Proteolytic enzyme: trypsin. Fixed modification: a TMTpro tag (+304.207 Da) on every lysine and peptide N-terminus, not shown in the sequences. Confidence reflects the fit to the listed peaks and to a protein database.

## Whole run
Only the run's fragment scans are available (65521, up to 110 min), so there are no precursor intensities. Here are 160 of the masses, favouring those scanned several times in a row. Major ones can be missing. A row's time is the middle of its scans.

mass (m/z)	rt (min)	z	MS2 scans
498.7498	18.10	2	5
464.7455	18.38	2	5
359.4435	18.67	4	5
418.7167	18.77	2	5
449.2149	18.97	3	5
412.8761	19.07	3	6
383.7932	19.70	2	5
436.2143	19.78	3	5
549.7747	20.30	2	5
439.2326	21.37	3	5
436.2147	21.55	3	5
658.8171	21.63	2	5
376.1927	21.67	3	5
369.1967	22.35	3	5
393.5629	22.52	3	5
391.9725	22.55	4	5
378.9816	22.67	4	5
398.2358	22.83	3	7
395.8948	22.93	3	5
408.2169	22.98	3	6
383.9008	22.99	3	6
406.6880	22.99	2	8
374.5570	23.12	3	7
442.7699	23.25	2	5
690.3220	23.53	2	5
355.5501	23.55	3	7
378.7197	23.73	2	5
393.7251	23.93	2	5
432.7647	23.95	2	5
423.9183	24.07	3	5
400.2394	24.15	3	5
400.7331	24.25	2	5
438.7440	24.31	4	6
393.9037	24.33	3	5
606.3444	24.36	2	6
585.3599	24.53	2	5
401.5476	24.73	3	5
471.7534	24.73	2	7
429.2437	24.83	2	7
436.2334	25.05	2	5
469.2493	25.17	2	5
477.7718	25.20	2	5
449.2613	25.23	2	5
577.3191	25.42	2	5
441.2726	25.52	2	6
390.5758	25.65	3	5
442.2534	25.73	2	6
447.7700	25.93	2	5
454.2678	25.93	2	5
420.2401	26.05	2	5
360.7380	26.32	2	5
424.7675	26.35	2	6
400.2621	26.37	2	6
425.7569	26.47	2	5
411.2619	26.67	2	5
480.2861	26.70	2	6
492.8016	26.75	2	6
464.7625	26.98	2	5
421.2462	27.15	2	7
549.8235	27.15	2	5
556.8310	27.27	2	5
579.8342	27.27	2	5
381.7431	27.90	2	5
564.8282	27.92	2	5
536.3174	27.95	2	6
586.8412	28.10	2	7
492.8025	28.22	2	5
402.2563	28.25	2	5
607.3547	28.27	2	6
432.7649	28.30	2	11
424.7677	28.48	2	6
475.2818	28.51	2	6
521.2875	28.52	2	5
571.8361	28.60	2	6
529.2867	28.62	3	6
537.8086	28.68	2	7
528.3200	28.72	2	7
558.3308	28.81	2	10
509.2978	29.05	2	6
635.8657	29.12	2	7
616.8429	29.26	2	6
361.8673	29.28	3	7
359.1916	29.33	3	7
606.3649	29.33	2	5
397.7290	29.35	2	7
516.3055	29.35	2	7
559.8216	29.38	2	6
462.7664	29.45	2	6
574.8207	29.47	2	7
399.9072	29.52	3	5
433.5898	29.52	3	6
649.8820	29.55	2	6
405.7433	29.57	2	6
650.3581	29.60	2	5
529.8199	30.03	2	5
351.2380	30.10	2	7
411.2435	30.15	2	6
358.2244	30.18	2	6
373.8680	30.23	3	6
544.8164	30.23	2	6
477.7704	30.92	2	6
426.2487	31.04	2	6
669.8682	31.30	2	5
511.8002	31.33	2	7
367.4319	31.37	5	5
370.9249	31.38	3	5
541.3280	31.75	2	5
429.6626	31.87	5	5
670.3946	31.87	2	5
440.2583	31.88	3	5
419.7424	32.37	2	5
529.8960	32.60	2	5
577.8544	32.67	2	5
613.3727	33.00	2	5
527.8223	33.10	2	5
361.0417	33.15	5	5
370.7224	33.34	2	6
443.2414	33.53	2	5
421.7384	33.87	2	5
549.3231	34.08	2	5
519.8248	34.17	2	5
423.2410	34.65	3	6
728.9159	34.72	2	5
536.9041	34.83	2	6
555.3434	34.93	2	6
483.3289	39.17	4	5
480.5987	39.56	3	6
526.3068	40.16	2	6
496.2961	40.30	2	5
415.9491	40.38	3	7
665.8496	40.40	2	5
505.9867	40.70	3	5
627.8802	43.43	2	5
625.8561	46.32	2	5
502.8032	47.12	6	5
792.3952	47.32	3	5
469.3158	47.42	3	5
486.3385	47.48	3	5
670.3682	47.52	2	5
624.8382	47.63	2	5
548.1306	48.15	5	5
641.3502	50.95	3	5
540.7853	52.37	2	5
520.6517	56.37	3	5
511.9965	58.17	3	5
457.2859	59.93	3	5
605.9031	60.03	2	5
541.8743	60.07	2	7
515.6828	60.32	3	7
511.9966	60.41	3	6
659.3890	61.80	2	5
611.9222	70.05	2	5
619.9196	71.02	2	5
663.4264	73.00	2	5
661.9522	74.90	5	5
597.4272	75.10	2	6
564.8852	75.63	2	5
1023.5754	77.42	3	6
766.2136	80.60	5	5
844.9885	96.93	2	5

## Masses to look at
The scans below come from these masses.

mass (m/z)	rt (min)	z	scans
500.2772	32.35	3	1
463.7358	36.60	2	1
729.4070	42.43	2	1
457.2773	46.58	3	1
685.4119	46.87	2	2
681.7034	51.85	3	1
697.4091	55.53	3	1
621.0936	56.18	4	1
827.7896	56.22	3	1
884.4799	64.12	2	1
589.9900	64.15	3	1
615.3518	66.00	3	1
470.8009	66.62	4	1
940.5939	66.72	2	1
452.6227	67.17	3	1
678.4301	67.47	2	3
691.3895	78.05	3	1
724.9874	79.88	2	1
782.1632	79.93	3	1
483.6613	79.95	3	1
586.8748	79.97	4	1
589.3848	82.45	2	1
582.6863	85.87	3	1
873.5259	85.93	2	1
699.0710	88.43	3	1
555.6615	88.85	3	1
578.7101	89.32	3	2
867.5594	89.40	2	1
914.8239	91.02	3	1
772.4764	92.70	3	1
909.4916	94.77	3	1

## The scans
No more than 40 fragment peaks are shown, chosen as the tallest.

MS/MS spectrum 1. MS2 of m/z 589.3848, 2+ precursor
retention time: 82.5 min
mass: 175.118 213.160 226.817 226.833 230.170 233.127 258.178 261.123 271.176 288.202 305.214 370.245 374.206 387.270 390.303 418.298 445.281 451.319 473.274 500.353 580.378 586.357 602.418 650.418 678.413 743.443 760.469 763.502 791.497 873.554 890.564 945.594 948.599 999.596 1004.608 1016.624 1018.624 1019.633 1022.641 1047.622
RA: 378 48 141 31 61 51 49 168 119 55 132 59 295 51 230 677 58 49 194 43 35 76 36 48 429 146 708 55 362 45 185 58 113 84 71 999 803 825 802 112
Identified fragments: 175.118 y1, 288.202 y2, 387.270 y3, 500.353 y4, 760.469 y6, 418.298 b1, 678.413 b3, 791.497 b4, 890.564 b5, 271.176 y2-NH3, 370.245 y3-NH3, 743.443 y6-NH3, 390.303 a1, 650.418 a3, 763.502 a4, 580.378 precursor-H2O++, 374.206 int PYI, 473.274 int PYIV, 586.357 int PYIVL, 305.214 whole tag
Peptide: LPYIVLR
Reliability: 99%

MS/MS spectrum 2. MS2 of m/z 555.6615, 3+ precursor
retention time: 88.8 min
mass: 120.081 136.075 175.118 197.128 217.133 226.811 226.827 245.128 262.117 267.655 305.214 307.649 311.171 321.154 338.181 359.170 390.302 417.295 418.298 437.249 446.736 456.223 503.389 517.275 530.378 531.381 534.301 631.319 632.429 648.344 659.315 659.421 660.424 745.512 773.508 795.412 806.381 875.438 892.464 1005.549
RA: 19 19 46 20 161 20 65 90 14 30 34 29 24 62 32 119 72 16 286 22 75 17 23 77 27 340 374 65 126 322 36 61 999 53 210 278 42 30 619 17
Identified fragments: 175.118 y1, 338.181 y2, 437.249 y3, 534.301 y4, 267.655 y4++, 648.344 y5, 795.412 y6, 892.464 y7, 446.736 y7++, 1005.549 y8, 418.298 b1, 531.381 b2, 660.424 b3, 773.508 b4, 321.154 y2-NH3, 517.275 y4-NH3, 631.319 y5-NH3, 875.438 y7-NH3, 390.302 a1, 503.389 a2, 632.429 a3, 745.512 a4, 197.128 int PV, 217.133 int PF-CO, 245.128 int PF, 262.117 int FN, 311.171 int NPV, 359.170 int PFN, 456.223 int PFNP, 120.081 imm F, 136.075 imm Y, 305.214 whole tag
Peptide: LLEIPFNPVYR
Reliability: 99%

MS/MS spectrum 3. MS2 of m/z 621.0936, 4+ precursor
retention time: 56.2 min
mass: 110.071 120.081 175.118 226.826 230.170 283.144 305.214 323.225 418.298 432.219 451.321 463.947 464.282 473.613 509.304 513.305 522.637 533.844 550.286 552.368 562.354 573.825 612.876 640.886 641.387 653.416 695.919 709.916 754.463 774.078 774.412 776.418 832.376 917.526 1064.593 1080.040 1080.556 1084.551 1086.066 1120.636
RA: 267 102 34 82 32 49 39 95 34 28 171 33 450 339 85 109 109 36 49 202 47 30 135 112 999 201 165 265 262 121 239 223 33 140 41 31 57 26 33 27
Identified fragments: 175.118 y1, 432.219 y3, 832.376 y7, 509.304 b6++, 573.825 b7++, 305.214 whole tag
Peptide: RSQILDEAKAEAEQER
Reliability: 90%

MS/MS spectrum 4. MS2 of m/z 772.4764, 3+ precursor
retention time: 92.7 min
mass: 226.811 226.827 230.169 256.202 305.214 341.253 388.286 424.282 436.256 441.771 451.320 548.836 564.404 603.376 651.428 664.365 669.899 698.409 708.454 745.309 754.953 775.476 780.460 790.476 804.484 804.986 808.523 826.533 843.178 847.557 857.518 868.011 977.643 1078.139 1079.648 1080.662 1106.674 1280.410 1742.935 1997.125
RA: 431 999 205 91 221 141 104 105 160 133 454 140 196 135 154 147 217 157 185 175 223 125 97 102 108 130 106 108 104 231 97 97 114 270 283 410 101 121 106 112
Identified fragments: 451.320 y1, 564.404 y2, 708.454 y4, 1106.674 y8, 826.533 y10++, 436.256 b1, 664.365 b3, 548.836 b4++, 669.899 b6++, 698.409 b7++, 754.953 b8++, 804.484 b9++, 1079.648 b4-NH3, 868.011 b11-NH3++, 305.214 whole tag, 804.986 b9++ isotope
Peptide: MLDKIEGLVSGLK
Reliability: 99%

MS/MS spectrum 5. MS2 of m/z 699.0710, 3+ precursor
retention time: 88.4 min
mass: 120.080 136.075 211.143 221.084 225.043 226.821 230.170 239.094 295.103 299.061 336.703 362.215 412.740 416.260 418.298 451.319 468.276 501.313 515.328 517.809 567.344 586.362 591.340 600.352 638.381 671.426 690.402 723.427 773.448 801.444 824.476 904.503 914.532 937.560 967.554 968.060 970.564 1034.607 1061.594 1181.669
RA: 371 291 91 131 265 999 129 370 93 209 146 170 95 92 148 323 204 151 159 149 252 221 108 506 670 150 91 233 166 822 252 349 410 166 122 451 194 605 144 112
Identified fragments: 416.260 y4, 515.328 y5, 586.362 y6, 723.427 y7, 362.215 y7++, 824.476 y8, 412.740 y8++, 937.560 y9, 1034.607 y10, 517.809 y10++, 1181.669 y11, 591.340 y11++, 468.276 b1, 567.344 b2, 638.381 b3, 801.444 b4, 914.532 b5, 1061.594 b6, 773.448 a4, 211.143 int PL, 120.080 imm F, 136.075 imm Y
Peptide: YVAYLFPLTHAVAAVR
Reliability: 99%

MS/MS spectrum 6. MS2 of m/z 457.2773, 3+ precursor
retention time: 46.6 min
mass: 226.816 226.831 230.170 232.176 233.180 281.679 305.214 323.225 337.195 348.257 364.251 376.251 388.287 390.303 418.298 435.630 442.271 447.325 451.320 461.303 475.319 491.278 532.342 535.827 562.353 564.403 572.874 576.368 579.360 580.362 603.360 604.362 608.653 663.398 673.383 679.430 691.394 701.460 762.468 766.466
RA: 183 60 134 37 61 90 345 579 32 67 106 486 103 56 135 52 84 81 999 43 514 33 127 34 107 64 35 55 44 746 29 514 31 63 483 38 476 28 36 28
Identified fragments: 451.320 y1, 580.362 y2, 679.430 y3, 766.466 y4, 376.251 b1, 475.319 b2, 604.362 b3, 691.394 b4, 562.353 y2-H2O, 281.679 y2-H2O++, 673.383 b4-H2O, 348.257 a1, 447.325 a2, 576.368 a3, 663.398 a4, 305.214 whole tag
Peptide: AVESVEK
Reliability: 99%

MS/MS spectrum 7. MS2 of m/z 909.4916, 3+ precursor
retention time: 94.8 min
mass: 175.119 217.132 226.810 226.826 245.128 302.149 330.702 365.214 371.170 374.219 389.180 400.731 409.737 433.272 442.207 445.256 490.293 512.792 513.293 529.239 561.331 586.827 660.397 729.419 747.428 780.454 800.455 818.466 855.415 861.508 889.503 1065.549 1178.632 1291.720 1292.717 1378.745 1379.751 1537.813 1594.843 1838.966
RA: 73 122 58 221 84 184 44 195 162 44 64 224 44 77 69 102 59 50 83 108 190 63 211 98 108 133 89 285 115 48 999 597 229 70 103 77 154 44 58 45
Identified fragments: 175.119 y1, 855.415 y6, 1065.549 y8, 1178.632 y9, 1291.720 y10, 1378.745 y11, 433.272 b1, 490.293 b2, 561.331 b3, 660.397 b4, 747.428 b5, 818.466 b6, 889.503 b7, 729.419 b5-H2O, 800.455 b6-H2O, 861.508 a7, 217.132 int PF-CO, 245.128 int PF, 302.149 int PFG, 389.180 int PFGS, 1292.717 y10 isotope
Peptide: QGAVSAAPFGSASILPISWMYIR
Reliability: 99%

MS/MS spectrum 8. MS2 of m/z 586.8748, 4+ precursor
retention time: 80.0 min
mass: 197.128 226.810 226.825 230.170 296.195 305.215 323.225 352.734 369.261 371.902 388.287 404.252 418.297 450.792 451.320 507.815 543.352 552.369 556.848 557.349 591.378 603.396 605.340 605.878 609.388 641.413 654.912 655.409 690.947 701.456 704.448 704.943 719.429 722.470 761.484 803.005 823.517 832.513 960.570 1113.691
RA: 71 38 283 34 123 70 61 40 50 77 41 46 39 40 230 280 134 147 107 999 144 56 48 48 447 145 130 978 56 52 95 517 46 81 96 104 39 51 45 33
Identified fragments: 451.320 y1, 552.369 y2, 609.388 y3, 722.470 y4, 823.517 y5, 369.261 b1++, 450.792 b2++, 507.815 b3++, 1113.691 b4, 557.349 b4++, 605.878 b5++, 655.409 b6++, 704.943 b7++, 761.484 b8++, 591.378 y3-H2O, 296.195 y3-H2O++, 352.734 y4-H2O++, 803.005 b9-H2O++, 197.128 int VP, 305.215 whole tag
Peptide: KYNVPVVLTLGTK
Reliability: 99%

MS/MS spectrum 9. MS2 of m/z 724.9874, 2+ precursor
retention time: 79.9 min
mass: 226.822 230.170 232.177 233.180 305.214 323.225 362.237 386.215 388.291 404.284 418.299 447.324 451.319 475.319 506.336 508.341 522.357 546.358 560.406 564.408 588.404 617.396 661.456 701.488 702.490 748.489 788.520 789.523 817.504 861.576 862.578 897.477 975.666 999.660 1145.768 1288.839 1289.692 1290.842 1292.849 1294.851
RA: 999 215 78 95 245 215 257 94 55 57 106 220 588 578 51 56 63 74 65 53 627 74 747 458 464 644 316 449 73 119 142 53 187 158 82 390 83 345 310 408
Identified fragments: 451.319 y1, 564.408 y2, 661.456 y3, 748.489 y4, 861.576 y5, 362.237 b1, 475.319 b2, 588.404 b3, 701.488 b4, 788.520 b5, 447.324 a2, 560.406 a3, 305.214 whole tag
Peptide: GILISPLK
Reliability: 99%

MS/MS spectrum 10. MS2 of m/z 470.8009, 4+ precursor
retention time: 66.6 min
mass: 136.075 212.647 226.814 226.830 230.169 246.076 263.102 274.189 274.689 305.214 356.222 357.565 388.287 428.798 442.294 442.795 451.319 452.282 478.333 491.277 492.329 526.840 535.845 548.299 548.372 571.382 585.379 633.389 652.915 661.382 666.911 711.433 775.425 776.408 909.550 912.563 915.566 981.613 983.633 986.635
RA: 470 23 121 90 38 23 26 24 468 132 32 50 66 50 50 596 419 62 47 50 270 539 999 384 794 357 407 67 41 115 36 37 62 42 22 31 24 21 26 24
Identified fragments: 451.319 y1, 548.372 y2, 274.689 y2++, 711.433 y3, 356.222 y3++, 452.282 b1, 442.795 b2++, 492.329 b3++, 535.845 b4++, 585.379 b5++, 666.911 b6++, 526.840 b4-H2O++, 136.075 imm Y, 305.214 whole tag
Peptide: FKVSVYPK
Reliability: 99%

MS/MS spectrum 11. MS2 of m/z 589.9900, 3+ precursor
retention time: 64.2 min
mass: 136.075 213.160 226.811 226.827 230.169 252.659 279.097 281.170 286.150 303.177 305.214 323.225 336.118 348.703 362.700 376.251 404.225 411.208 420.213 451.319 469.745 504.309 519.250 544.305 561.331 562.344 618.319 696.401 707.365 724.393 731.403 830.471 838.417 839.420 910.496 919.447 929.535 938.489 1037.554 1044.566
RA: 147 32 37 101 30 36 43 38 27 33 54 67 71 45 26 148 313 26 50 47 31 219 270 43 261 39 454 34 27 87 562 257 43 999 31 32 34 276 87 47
Identified fragments: 303.177 y3, 404.225 y4, 519.250 y5, 618.319 y6, 731.403 y7, 830.471 y8, 929.535 y9, 1044.566 y10, 376.251 b1, 504.309 b2, 561.331 b3, 724.393 b4, 839.420 b5, 938.489 b6, 1037.554 b7, 286.150 y3-NH3, 544.305 b3-NH3, 707.365 b4-NH3, 696.401 a4, 910.496 a6, 213.160 int VI, 279.097 int YD, 336.118 int GYD, 136.075 imm Y, 305.214 whole tag
Peptide: AQGYDVVIVDTAGR
Reliability: 99%

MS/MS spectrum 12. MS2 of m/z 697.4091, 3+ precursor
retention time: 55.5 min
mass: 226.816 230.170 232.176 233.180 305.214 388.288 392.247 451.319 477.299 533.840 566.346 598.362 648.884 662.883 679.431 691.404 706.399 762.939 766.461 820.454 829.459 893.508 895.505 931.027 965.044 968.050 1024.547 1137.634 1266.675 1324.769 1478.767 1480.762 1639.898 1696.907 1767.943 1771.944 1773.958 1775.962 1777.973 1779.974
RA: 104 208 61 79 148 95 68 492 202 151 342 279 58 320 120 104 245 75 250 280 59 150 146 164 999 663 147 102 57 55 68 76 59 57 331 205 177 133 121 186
Identified fragments: 451.319 y1, 566.346 y2, 679.431 y3, 766.461 y4, 895.505 y5, 1024.547 y6, 1137.634 y7, 1266.675 y8, 392.247 b1, 477.299 b3++, 533.840 b4++, 598.362 b5++, 1324.769 b6, 662.883 b6++, 706.399 b7++, 762.939 b8++, 1639.898 b9, 820.454 b9++, 691.404 precursor-H2O+++, 305.214 whole tag
Peptide: SKELEESIDK
Reliability: 99%

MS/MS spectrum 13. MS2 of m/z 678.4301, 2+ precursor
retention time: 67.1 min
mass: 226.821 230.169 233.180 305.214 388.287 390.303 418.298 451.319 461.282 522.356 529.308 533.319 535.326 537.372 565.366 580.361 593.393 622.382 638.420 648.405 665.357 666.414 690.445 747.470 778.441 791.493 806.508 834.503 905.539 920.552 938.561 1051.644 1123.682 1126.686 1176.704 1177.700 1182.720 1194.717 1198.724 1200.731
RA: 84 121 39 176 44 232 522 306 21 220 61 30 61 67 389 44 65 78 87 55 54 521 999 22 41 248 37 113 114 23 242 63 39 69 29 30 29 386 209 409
Identified fragments: 451.319 y1, 522.356 y2, 593.393 y3, 690.445 y4, 791.493 y5, 938.561 y6, 418.298 b1, 565.366 b2, 666.414 b3, 834.503 b5, 905.539 b6, 920.552 y6-H2O, 648.405 b3-H2O, 390.303 a1, 537.372 a2, 638.420 a3, 806.508 a5, 305.214 whole tag
Peptide: LFTPAAK
Reliability: 99%

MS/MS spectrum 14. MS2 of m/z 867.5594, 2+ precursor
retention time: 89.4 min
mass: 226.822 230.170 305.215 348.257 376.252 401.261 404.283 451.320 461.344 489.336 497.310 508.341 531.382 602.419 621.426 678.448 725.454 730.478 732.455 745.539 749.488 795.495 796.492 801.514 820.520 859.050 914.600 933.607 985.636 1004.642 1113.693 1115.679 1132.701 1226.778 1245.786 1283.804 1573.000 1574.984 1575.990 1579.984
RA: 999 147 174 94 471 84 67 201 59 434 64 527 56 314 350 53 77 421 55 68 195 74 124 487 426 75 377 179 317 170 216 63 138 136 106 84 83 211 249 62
Identified fragments: 451.320 y1, 508.341 y2, 621.426 y3, 749.488 y4, 820.520 y5, 933.607 y6, 1004.642 y7, 1132.701 y8, 1245.786 y9, 376.252 b1, 489.336 b2, 602.419 b3, 730.478 b4, 801.514 b5, 914.600 b6, 985.636 b7, 1113.693 b8, 1226.778 b9, 1283.804 b10, 732.455 y4-NH3, 1115.679 y8-NH3, 348.257 a1, 461.344 a2, 859.050 precursor-NH3++, 305.215 whole tag
Peptide: AILQAIAQIGK
Reliability: 99%

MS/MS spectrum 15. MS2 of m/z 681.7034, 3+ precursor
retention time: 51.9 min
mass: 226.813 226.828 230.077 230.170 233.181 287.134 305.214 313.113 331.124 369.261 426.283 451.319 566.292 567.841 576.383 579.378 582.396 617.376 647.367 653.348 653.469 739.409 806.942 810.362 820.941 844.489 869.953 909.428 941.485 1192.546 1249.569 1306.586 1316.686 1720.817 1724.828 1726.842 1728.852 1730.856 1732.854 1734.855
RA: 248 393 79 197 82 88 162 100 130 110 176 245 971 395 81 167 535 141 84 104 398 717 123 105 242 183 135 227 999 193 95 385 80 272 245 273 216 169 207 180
Identified fragments: 566.292 y4, 810.362 y6, 909.428 y7, 1192.546 y10, 1249.569 y11, 1306.586 y12, 369.261 b1++, 426.283 b3++, 567.841 b6++, 617.376 b7++, 739.409 b9++, 820.941 b10++, 287.134 y2-NH3, 305.214 whole tag
Peptide: KGGPGEVEDYVER
Reliability: 99%

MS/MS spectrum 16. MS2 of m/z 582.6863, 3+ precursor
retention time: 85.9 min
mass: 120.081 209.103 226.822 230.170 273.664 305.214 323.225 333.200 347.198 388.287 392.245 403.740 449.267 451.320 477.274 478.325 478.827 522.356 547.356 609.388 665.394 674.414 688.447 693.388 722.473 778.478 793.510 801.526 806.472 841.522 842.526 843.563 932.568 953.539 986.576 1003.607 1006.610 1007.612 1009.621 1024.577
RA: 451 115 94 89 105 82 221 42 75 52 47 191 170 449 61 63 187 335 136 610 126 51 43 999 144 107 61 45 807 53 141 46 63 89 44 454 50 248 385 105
Identified fragments: 451.320 y1, 522.356 y2, 609.388 y3, 722.473 y4, 793.510 y5, 392.245 b1, 449.267 b2, 693.388 b4, 806.472 b5, 953.539 b6, 1024.577 b7, 665.394 a4, 778.478 a5, 120.081 imm F, 305.214 whole tag
Peptide: SGPFIFAISAK
Reliability: 99%

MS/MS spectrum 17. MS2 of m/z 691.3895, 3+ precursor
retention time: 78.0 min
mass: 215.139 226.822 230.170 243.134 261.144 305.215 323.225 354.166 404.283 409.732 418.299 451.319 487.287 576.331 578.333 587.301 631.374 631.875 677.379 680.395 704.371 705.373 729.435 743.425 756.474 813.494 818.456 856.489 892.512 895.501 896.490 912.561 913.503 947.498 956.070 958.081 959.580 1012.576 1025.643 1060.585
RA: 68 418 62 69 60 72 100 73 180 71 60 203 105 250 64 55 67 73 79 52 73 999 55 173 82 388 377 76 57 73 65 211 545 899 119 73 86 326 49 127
Identified fragments: 451.319 y1, 576.331 b3, 705.373 b4, 818.456 b5, 487.287 b2-H2O, 677.379 a4, 305.215 whole tag
Peptide: AEAELQETFGQLK
Reliability: 90%

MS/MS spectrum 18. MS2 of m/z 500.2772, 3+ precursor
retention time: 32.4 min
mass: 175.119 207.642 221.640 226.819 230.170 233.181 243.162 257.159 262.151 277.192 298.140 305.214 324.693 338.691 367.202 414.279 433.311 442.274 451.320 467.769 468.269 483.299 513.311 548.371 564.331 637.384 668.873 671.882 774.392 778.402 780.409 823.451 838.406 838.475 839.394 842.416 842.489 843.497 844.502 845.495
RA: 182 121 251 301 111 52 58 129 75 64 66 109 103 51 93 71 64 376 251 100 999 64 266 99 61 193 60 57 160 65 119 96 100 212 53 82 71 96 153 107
Identified fragments: 451.320 y1, 637.384 y3, 823.451 y5, 442.274 b1, 221.640 b1++, 513.311 b2, 257.159 b2++, 338.691 b3++, 367.202 b4++, 433.311 y1-H2O, 414.279 a1, 305.214 whole tag
Peptide: HAYGEGEK
Reliability: 99%

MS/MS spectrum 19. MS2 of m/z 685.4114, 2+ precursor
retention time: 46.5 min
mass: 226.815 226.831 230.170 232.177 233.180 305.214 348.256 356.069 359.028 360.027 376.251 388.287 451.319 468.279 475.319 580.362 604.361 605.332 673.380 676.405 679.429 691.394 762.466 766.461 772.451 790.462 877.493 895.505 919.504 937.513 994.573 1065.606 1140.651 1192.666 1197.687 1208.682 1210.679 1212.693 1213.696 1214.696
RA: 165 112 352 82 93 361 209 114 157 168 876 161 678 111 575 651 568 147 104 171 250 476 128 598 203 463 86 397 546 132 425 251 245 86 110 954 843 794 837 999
Same neutral mass as scan 6, in a different charge state and at about the same time. Shared peaks include that scan's b1, b2, b3, b4, y1, y2, y3 and y4.
Identified fragments: 451.319 y1, 580.362 y2, 679.429 y3, 766.461 y4, 895.505 y5, 994.573 y6, 376.251 b1, 475.319 b2, 604.361 b3, 691.394 b4, 790.462 b5, 919.504 b6, 877.493 y5-H2O, 673.380 b4-H2O, 772.451 b5-H2O, 348.256 a1, 762.466 a5, 676.405 precursor-H2O++, 305.214 whole tag
Peptide: AVESVEK
Reliability: 99%

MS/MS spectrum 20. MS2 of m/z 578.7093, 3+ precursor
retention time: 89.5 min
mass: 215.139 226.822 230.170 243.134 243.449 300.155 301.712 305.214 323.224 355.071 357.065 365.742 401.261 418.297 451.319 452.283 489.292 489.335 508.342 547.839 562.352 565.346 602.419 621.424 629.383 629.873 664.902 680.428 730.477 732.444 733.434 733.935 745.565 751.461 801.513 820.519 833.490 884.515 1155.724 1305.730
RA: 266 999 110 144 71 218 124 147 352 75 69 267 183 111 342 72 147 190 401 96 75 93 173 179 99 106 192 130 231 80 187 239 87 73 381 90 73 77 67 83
Same neutral mass as scan 14, in a different charge state and at about the same time. The peaks in common include scan 14's b2, b3, b4, b5, y1, y2, y3 and y5.
Identified fragments: 451.319 y1, 508.342 y2, 621.424 y3, 820.519 y5, 489.335 b2, 602.419 b3, 730.477 b4, 801.513 b5, 305.214 whole tag
Peptide: AILQAIAQIGK
Reliability: 98%

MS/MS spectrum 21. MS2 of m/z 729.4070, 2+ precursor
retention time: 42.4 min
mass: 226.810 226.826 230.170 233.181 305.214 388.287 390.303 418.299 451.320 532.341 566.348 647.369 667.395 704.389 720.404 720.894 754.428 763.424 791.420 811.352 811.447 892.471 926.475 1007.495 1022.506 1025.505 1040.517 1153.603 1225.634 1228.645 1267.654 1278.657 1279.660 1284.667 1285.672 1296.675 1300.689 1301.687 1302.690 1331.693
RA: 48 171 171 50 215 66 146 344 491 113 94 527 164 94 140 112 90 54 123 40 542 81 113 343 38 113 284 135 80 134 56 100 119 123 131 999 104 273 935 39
Identified fragments: 451.320 y1, 566.348 y2, 667.395 y3, 754.428 y4, 811.447 y5, 926.475 y6, 1040.517 y7, 418.299 b1, 532.341 b2, 647.369 b3, 704.389 b4, 791.420 b5, 892.471 b6, 1007.495 b7, 1022.506 y7-H2O, 390.303 a1, 763.424 a5, 720.404 precursor-H2O++, 720.894 precursor-NH3++, 305.214 whole tag
Peptide: LNDGSTDK
Reliability: 99%

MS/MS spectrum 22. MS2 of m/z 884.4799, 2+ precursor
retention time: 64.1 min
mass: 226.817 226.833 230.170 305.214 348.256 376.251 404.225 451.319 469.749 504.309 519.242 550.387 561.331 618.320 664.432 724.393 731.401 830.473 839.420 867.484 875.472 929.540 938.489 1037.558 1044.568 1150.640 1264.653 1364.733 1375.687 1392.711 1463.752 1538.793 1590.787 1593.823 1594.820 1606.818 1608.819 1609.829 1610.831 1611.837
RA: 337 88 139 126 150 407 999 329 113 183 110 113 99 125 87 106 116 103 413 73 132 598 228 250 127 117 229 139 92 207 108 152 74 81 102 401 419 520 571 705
Same neutral mass as scan 11, in a different charge state and at about the same time. Shared peaks include scan 11's b6, b7, y4, y6, y7, y8, y9 and y10.
Identified fragments: 404.225 y4, 618.320 y6, 731.401 y7, 830.473 y8, 929.540 y9, 1044.568 y10, 1264.653 y12, 1392.711 y13, 376.251 b1, 504.309 b2, 561.331 b3, 724.393 b4, 839.420 b5, 938.489 b6, 1037.558 b7, 1150.640 b8, 1364.733 b10, 1375.687 y13-NH3, 348.256 a1, 875.472 precursor-H2O++, 305.214 whole tag
Peptide: AQGYDVVIVDTAGR
Reliability: 99%

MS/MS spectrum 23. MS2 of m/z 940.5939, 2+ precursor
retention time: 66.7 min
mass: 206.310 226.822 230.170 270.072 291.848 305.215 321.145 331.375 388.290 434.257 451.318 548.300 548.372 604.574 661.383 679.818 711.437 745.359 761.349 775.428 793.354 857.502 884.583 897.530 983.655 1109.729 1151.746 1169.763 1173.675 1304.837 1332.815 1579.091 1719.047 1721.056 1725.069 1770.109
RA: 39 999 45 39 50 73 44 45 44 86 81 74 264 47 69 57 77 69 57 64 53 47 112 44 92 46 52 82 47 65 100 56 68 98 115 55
Same neutral mass as scan 10, in a different charge state and at about the same time. Shared peaks include that scan's y1, y2 and y3.
Identified fragments: 451.318 y1, 548.372 y2, 711.437 y3, 897.530 y5, 884.583 b2, 983.655 b3, 1169.763 b5, 1332.815 b6, 1151.746 b5-H2O, 305.215 whole tag
Peptide: FKVSVYPK
Reliability: 99%

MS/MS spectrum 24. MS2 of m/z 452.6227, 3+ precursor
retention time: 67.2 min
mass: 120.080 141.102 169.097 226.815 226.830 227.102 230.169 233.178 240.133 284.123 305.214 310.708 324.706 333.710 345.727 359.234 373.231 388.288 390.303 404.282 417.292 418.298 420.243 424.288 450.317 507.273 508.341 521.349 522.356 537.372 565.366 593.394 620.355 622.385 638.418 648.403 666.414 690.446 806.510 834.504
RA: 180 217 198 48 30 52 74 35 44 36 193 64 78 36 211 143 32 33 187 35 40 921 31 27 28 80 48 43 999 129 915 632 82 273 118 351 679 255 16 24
Same neutral mass as scan 13, in a different charge state and at about the same time. Shared peaks include that scan's b1, b2, b3, b5, y2, y3 and y4.
Identified fragments: 522.356 y2, 593.394 y3, 690.446 y4, 345.727 y4++, 418.298 b1, 565.366 b2, 666.414 b3, 834.504 b5, 648.403 b3-H2O, 390.303 a1, 537.372 a2, 638.418 a3, 806.510 a5, 141.102 int PA-CO, 169.097 int PA, 240.133 int PAA, 120.080 imm F, 305.214 whole tag
Peptide: LFTPAAK
Reliability: 98%

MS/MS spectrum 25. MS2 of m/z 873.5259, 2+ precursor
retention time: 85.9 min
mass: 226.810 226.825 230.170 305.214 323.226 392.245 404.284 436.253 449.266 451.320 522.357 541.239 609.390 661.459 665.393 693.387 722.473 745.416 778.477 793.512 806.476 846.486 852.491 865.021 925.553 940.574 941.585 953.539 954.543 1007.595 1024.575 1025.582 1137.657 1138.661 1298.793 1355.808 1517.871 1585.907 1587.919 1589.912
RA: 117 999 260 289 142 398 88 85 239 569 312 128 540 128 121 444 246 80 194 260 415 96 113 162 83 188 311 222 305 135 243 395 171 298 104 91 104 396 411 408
Same neutral mass as scan 16, in a different charge state and at about the same time. The peaks in common include that scan's b5, b6, b7, y1, y2, y3, y4 and y5.
Identified fragments: 451.320 y1, 522.357 y2, 609.390 y3, 722.473 y4, 793.512 y5, 940.574 y6, 392.245 b1, 449.266 b2, 693.387 b4, 806.476 b5, 953.539 b6, 1024.575 b7, 1137.657 b8, 665.393 a4, 778.477 a5, 865.021 precursor-NH3++, 305.214 whole tag
Peptide: SGPFIFAISAK
Reliability: 99%

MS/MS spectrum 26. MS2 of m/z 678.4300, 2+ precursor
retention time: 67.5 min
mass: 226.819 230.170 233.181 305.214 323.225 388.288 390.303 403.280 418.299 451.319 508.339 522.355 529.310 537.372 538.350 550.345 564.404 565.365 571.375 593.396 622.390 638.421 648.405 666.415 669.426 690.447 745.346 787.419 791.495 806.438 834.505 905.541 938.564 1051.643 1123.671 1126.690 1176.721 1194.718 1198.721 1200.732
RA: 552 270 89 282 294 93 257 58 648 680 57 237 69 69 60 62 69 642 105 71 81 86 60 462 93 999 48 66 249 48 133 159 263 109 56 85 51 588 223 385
The same precursor as scan 13 and at about the same time. Shared peaks include that scan's b5, b6, y1, y2, y3, y4, y5 and y6.
Identified fragments: 451.319 y1, 522.355 y2, 593.396 y3, 690.447 y4, 791.495 y5, 938.564 y6, 418.299 b1, 565.365 b2, 666.415 b3, 834.505 b5, 905.541 b6, 648.405 b3-H2O, 390.303 a1, 537.372 a2, 638.421 a3, 669.426 precursor-H2O++, 305.214 whole tag
Peptide: LFTPAAK
Reliability: 99%

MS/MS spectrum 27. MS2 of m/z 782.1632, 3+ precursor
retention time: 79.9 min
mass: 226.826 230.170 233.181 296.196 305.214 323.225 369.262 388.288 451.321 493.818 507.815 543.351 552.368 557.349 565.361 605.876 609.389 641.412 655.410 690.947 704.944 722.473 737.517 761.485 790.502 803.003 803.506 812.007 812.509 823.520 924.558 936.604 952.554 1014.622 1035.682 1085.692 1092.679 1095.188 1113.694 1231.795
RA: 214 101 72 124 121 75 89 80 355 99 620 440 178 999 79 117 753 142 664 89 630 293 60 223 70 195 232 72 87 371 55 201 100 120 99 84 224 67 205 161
Same neutral mass as scan 8, at another charge and at about the same time. Recurring here: that scan's b6++, b7++, b8++, y1, y2, y3, y4 and y5.
Identified fragments: 451.321 y1, 552.368 y2, 609.389 y3, 722.473 y4, 823.520 y5, 936.604 y6, 1035.682 y7, 1231.795 y9, 737.517 b1, 369.262 b1++, 1014.622 b3, 507.815 b3++, 1113.694 b4, 557.349 b4++, 605.876 b5++, 655.410 b6++, 704.944 b7++, 761.485 b8++, 812.007 b9++, 296.196 y3-H2O++, 803.003 b9-H2O++, 1085.692 a4, 305.214 whole tag, 803.506 b9-H2O++ isotope, 812.509 b9++ isotope
Peptide: KYNVPVVLTLGTK
Reliability: 99%

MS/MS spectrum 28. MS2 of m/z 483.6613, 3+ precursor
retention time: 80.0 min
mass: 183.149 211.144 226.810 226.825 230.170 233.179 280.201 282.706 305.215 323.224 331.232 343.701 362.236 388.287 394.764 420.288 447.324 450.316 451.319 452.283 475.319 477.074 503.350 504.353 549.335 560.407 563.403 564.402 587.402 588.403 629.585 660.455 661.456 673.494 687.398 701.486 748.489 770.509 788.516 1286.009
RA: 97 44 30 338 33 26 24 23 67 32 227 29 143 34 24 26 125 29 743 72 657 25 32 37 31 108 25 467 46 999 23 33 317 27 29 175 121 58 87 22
The same neutral mass as scan 9, in a different charge state and at about the same time. Shared peaks include that scan's b2, b3, b4, b5, y1, y2, y3 and y4.
Identified fragments: 451.319 y1, 564.402 y2, 282.706 y2++, 661.456 y3, 331.232 y3++, 748.489 y4, 362.236 b1, 475.319 b2, 588.403 b3, 701.486 b4, 788.516 b5, 770.509 b5-H2O, 447.324 a2, 560.407 a3, 673.494 a4, 183.149 int PL-CO, 211.144 int PL, 305.215 whole tag
Peptide: GILISPLK
Reliability: 99%

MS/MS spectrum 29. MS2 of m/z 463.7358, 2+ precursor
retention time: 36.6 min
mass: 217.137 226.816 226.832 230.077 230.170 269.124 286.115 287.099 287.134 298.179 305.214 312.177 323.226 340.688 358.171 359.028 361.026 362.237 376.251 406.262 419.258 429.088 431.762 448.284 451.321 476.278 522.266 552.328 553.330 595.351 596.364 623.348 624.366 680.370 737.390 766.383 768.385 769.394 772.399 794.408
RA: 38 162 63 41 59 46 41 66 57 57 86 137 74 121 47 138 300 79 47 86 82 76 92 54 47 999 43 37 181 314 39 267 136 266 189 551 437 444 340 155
Identified fragments: 362.237 b1, 419.258 b2, 476.278 b3, 623.348 b4, 680.370 b5, 737.390 b6, 794.408 b7, 230.077 y3-NH3, 286.115 y4-H2O, 287.099 y4-NH3, 448.284 a3, 595.351 a4, 305.214 whole tag
Peptide: GGGFGGGN
Reliability: 99%

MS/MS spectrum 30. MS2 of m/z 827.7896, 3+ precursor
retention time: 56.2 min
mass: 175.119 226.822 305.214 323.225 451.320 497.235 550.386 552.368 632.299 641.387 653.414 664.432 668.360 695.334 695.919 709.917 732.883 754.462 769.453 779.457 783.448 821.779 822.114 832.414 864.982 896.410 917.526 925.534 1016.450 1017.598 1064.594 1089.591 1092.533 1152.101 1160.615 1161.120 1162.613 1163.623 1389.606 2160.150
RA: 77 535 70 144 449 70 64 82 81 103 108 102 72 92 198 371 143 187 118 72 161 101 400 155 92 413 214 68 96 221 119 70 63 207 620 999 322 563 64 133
Identified fragments: 175.119 y1, 632.299 y5, 668.360 y9++, 732.883 y10++, 1017.598 b6, 925.534 b11++, 821.779 precursor-H2O+++, 822.114 precursor-NH3+++, 305.214 whole tag
Peptide: RSQILDEAKAEAEQER
Reliability: 90%

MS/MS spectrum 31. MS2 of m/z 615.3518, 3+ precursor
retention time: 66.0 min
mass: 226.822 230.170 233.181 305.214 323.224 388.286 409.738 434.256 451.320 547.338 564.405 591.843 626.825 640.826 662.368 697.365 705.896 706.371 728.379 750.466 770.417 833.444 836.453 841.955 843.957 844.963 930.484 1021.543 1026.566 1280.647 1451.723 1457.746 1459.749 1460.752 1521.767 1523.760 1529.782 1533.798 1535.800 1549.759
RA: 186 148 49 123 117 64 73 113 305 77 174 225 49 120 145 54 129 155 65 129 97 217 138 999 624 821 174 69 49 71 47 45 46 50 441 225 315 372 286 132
Identified fragments: 451.320 y1, 564.405 y2, 750.466 y4, 1026.566 y6, 591.843 y7++, 705.896 y9++, 434.256 b1, 547.338 b2, 662.368 b3, 409.738 b4++, 1280.647 b8, 640.826 b8++, 697.365 b9++, 930.484 b5-NH3, 305.214 whole tag
Peptide: ELDREFGELK
Reliability: 99%

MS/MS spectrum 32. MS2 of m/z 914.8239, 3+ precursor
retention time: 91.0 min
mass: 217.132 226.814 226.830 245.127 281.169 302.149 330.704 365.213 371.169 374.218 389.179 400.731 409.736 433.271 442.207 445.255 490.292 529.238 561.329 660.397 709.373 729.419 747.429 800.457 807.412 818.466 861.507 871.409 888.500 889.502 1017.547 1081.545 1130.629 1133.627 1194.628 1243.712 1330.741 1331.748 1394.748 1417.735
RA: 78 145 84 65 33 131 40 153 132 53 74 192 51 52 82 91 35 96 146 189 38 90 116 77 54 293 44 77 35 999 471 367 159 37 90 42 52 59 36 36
Against scan 7, this peptide measures about 16.00 Da heavier. Recurring here: that scan's b1, b2, b3, b4, b5, b6 and b7. Moved by the same mass: scan 7's y6 to 871.409, y8 to 1081.545, y9 to 1194.628, y11 to 1394.748.
Identified fragments: 871.409 y6, 1081.545 y8, 1194.628 y9, 1394.748 y11, 433.271 b1, 490.292 b2, 561.329 b3, 660.397 b4, 747.429 b5, 818.466 b6, 889.502 b7, 1133.627 b9, 807.412 y6-CH4SO, 1017.547 y8-CH4SO, 1130.629 y9-CH4SO, 1243.712 y10-CH4SO, 1330.741 y11-CH4SO, 729.419 b5-H2O, 800.457 b6-H2O, 1417.735 b13-H2O, 861.507 a7, 217.132 int PF-CO, 245.127 int PF, 302.149 int PFG, 389.179 int PFGS, 1331.748 y11-CH4SO isotope
Peptide: QGAVSAAPFGSASILPISWM(ox)YIR
Reliability: 99%

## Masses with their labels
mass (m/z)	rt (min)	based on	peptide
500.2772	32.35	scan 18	HAYGEGEK
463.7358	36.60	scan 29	GGGFGGGN
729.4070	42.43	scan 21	LNDGSTDK
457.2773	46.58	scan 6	AVESVEK
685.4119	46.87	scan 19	AVESVEK
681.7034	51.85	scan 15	KGGPGEVEDYVER
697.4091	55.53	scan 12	SKELEESIDK
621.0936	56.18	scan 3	RSQILDEAKAEAEQER
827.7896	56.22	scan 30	RSQILDEAKAEAEQER
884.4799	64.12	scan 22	AQGYDVVIVDTAGR
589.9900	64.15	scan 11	AQGYDVVIVDTAGR
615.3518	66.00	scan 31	ELDREFGELK
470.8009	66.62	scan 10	FKVSVYPK
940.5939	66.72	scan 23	FKVSVYPK
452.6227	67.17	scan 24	LFTPAAK
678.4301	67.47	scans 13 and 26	LFTPAAK
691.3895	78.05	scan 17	AEAELQETFGQLK
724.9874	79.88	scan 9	GILISPLK
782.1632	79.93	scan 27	KYNVPVVLTLGTK
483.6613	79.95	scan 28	GILISPLK
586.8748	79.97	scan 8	KYNVPVVLTLGTK
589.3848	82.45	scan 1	LPYIVLR
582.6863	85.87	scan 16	SGPFIFAISAK
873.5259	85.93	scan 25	SGPFIFAISAK
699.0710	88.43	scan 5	YVAYLFPLTHAVAAVR
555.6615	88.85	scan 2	LLEIPFNPVYR
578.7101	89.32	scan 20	AILQAIAQIGK
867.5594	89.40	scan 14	AILQAIAQIGK
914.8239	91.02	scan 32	QGAVSAAPFGSASILPISWM(ox)YIR
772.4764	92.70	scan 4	MLDKIEGLVSGLK
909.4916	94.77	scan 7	QGAVSAAPFGSASILPISWMYIR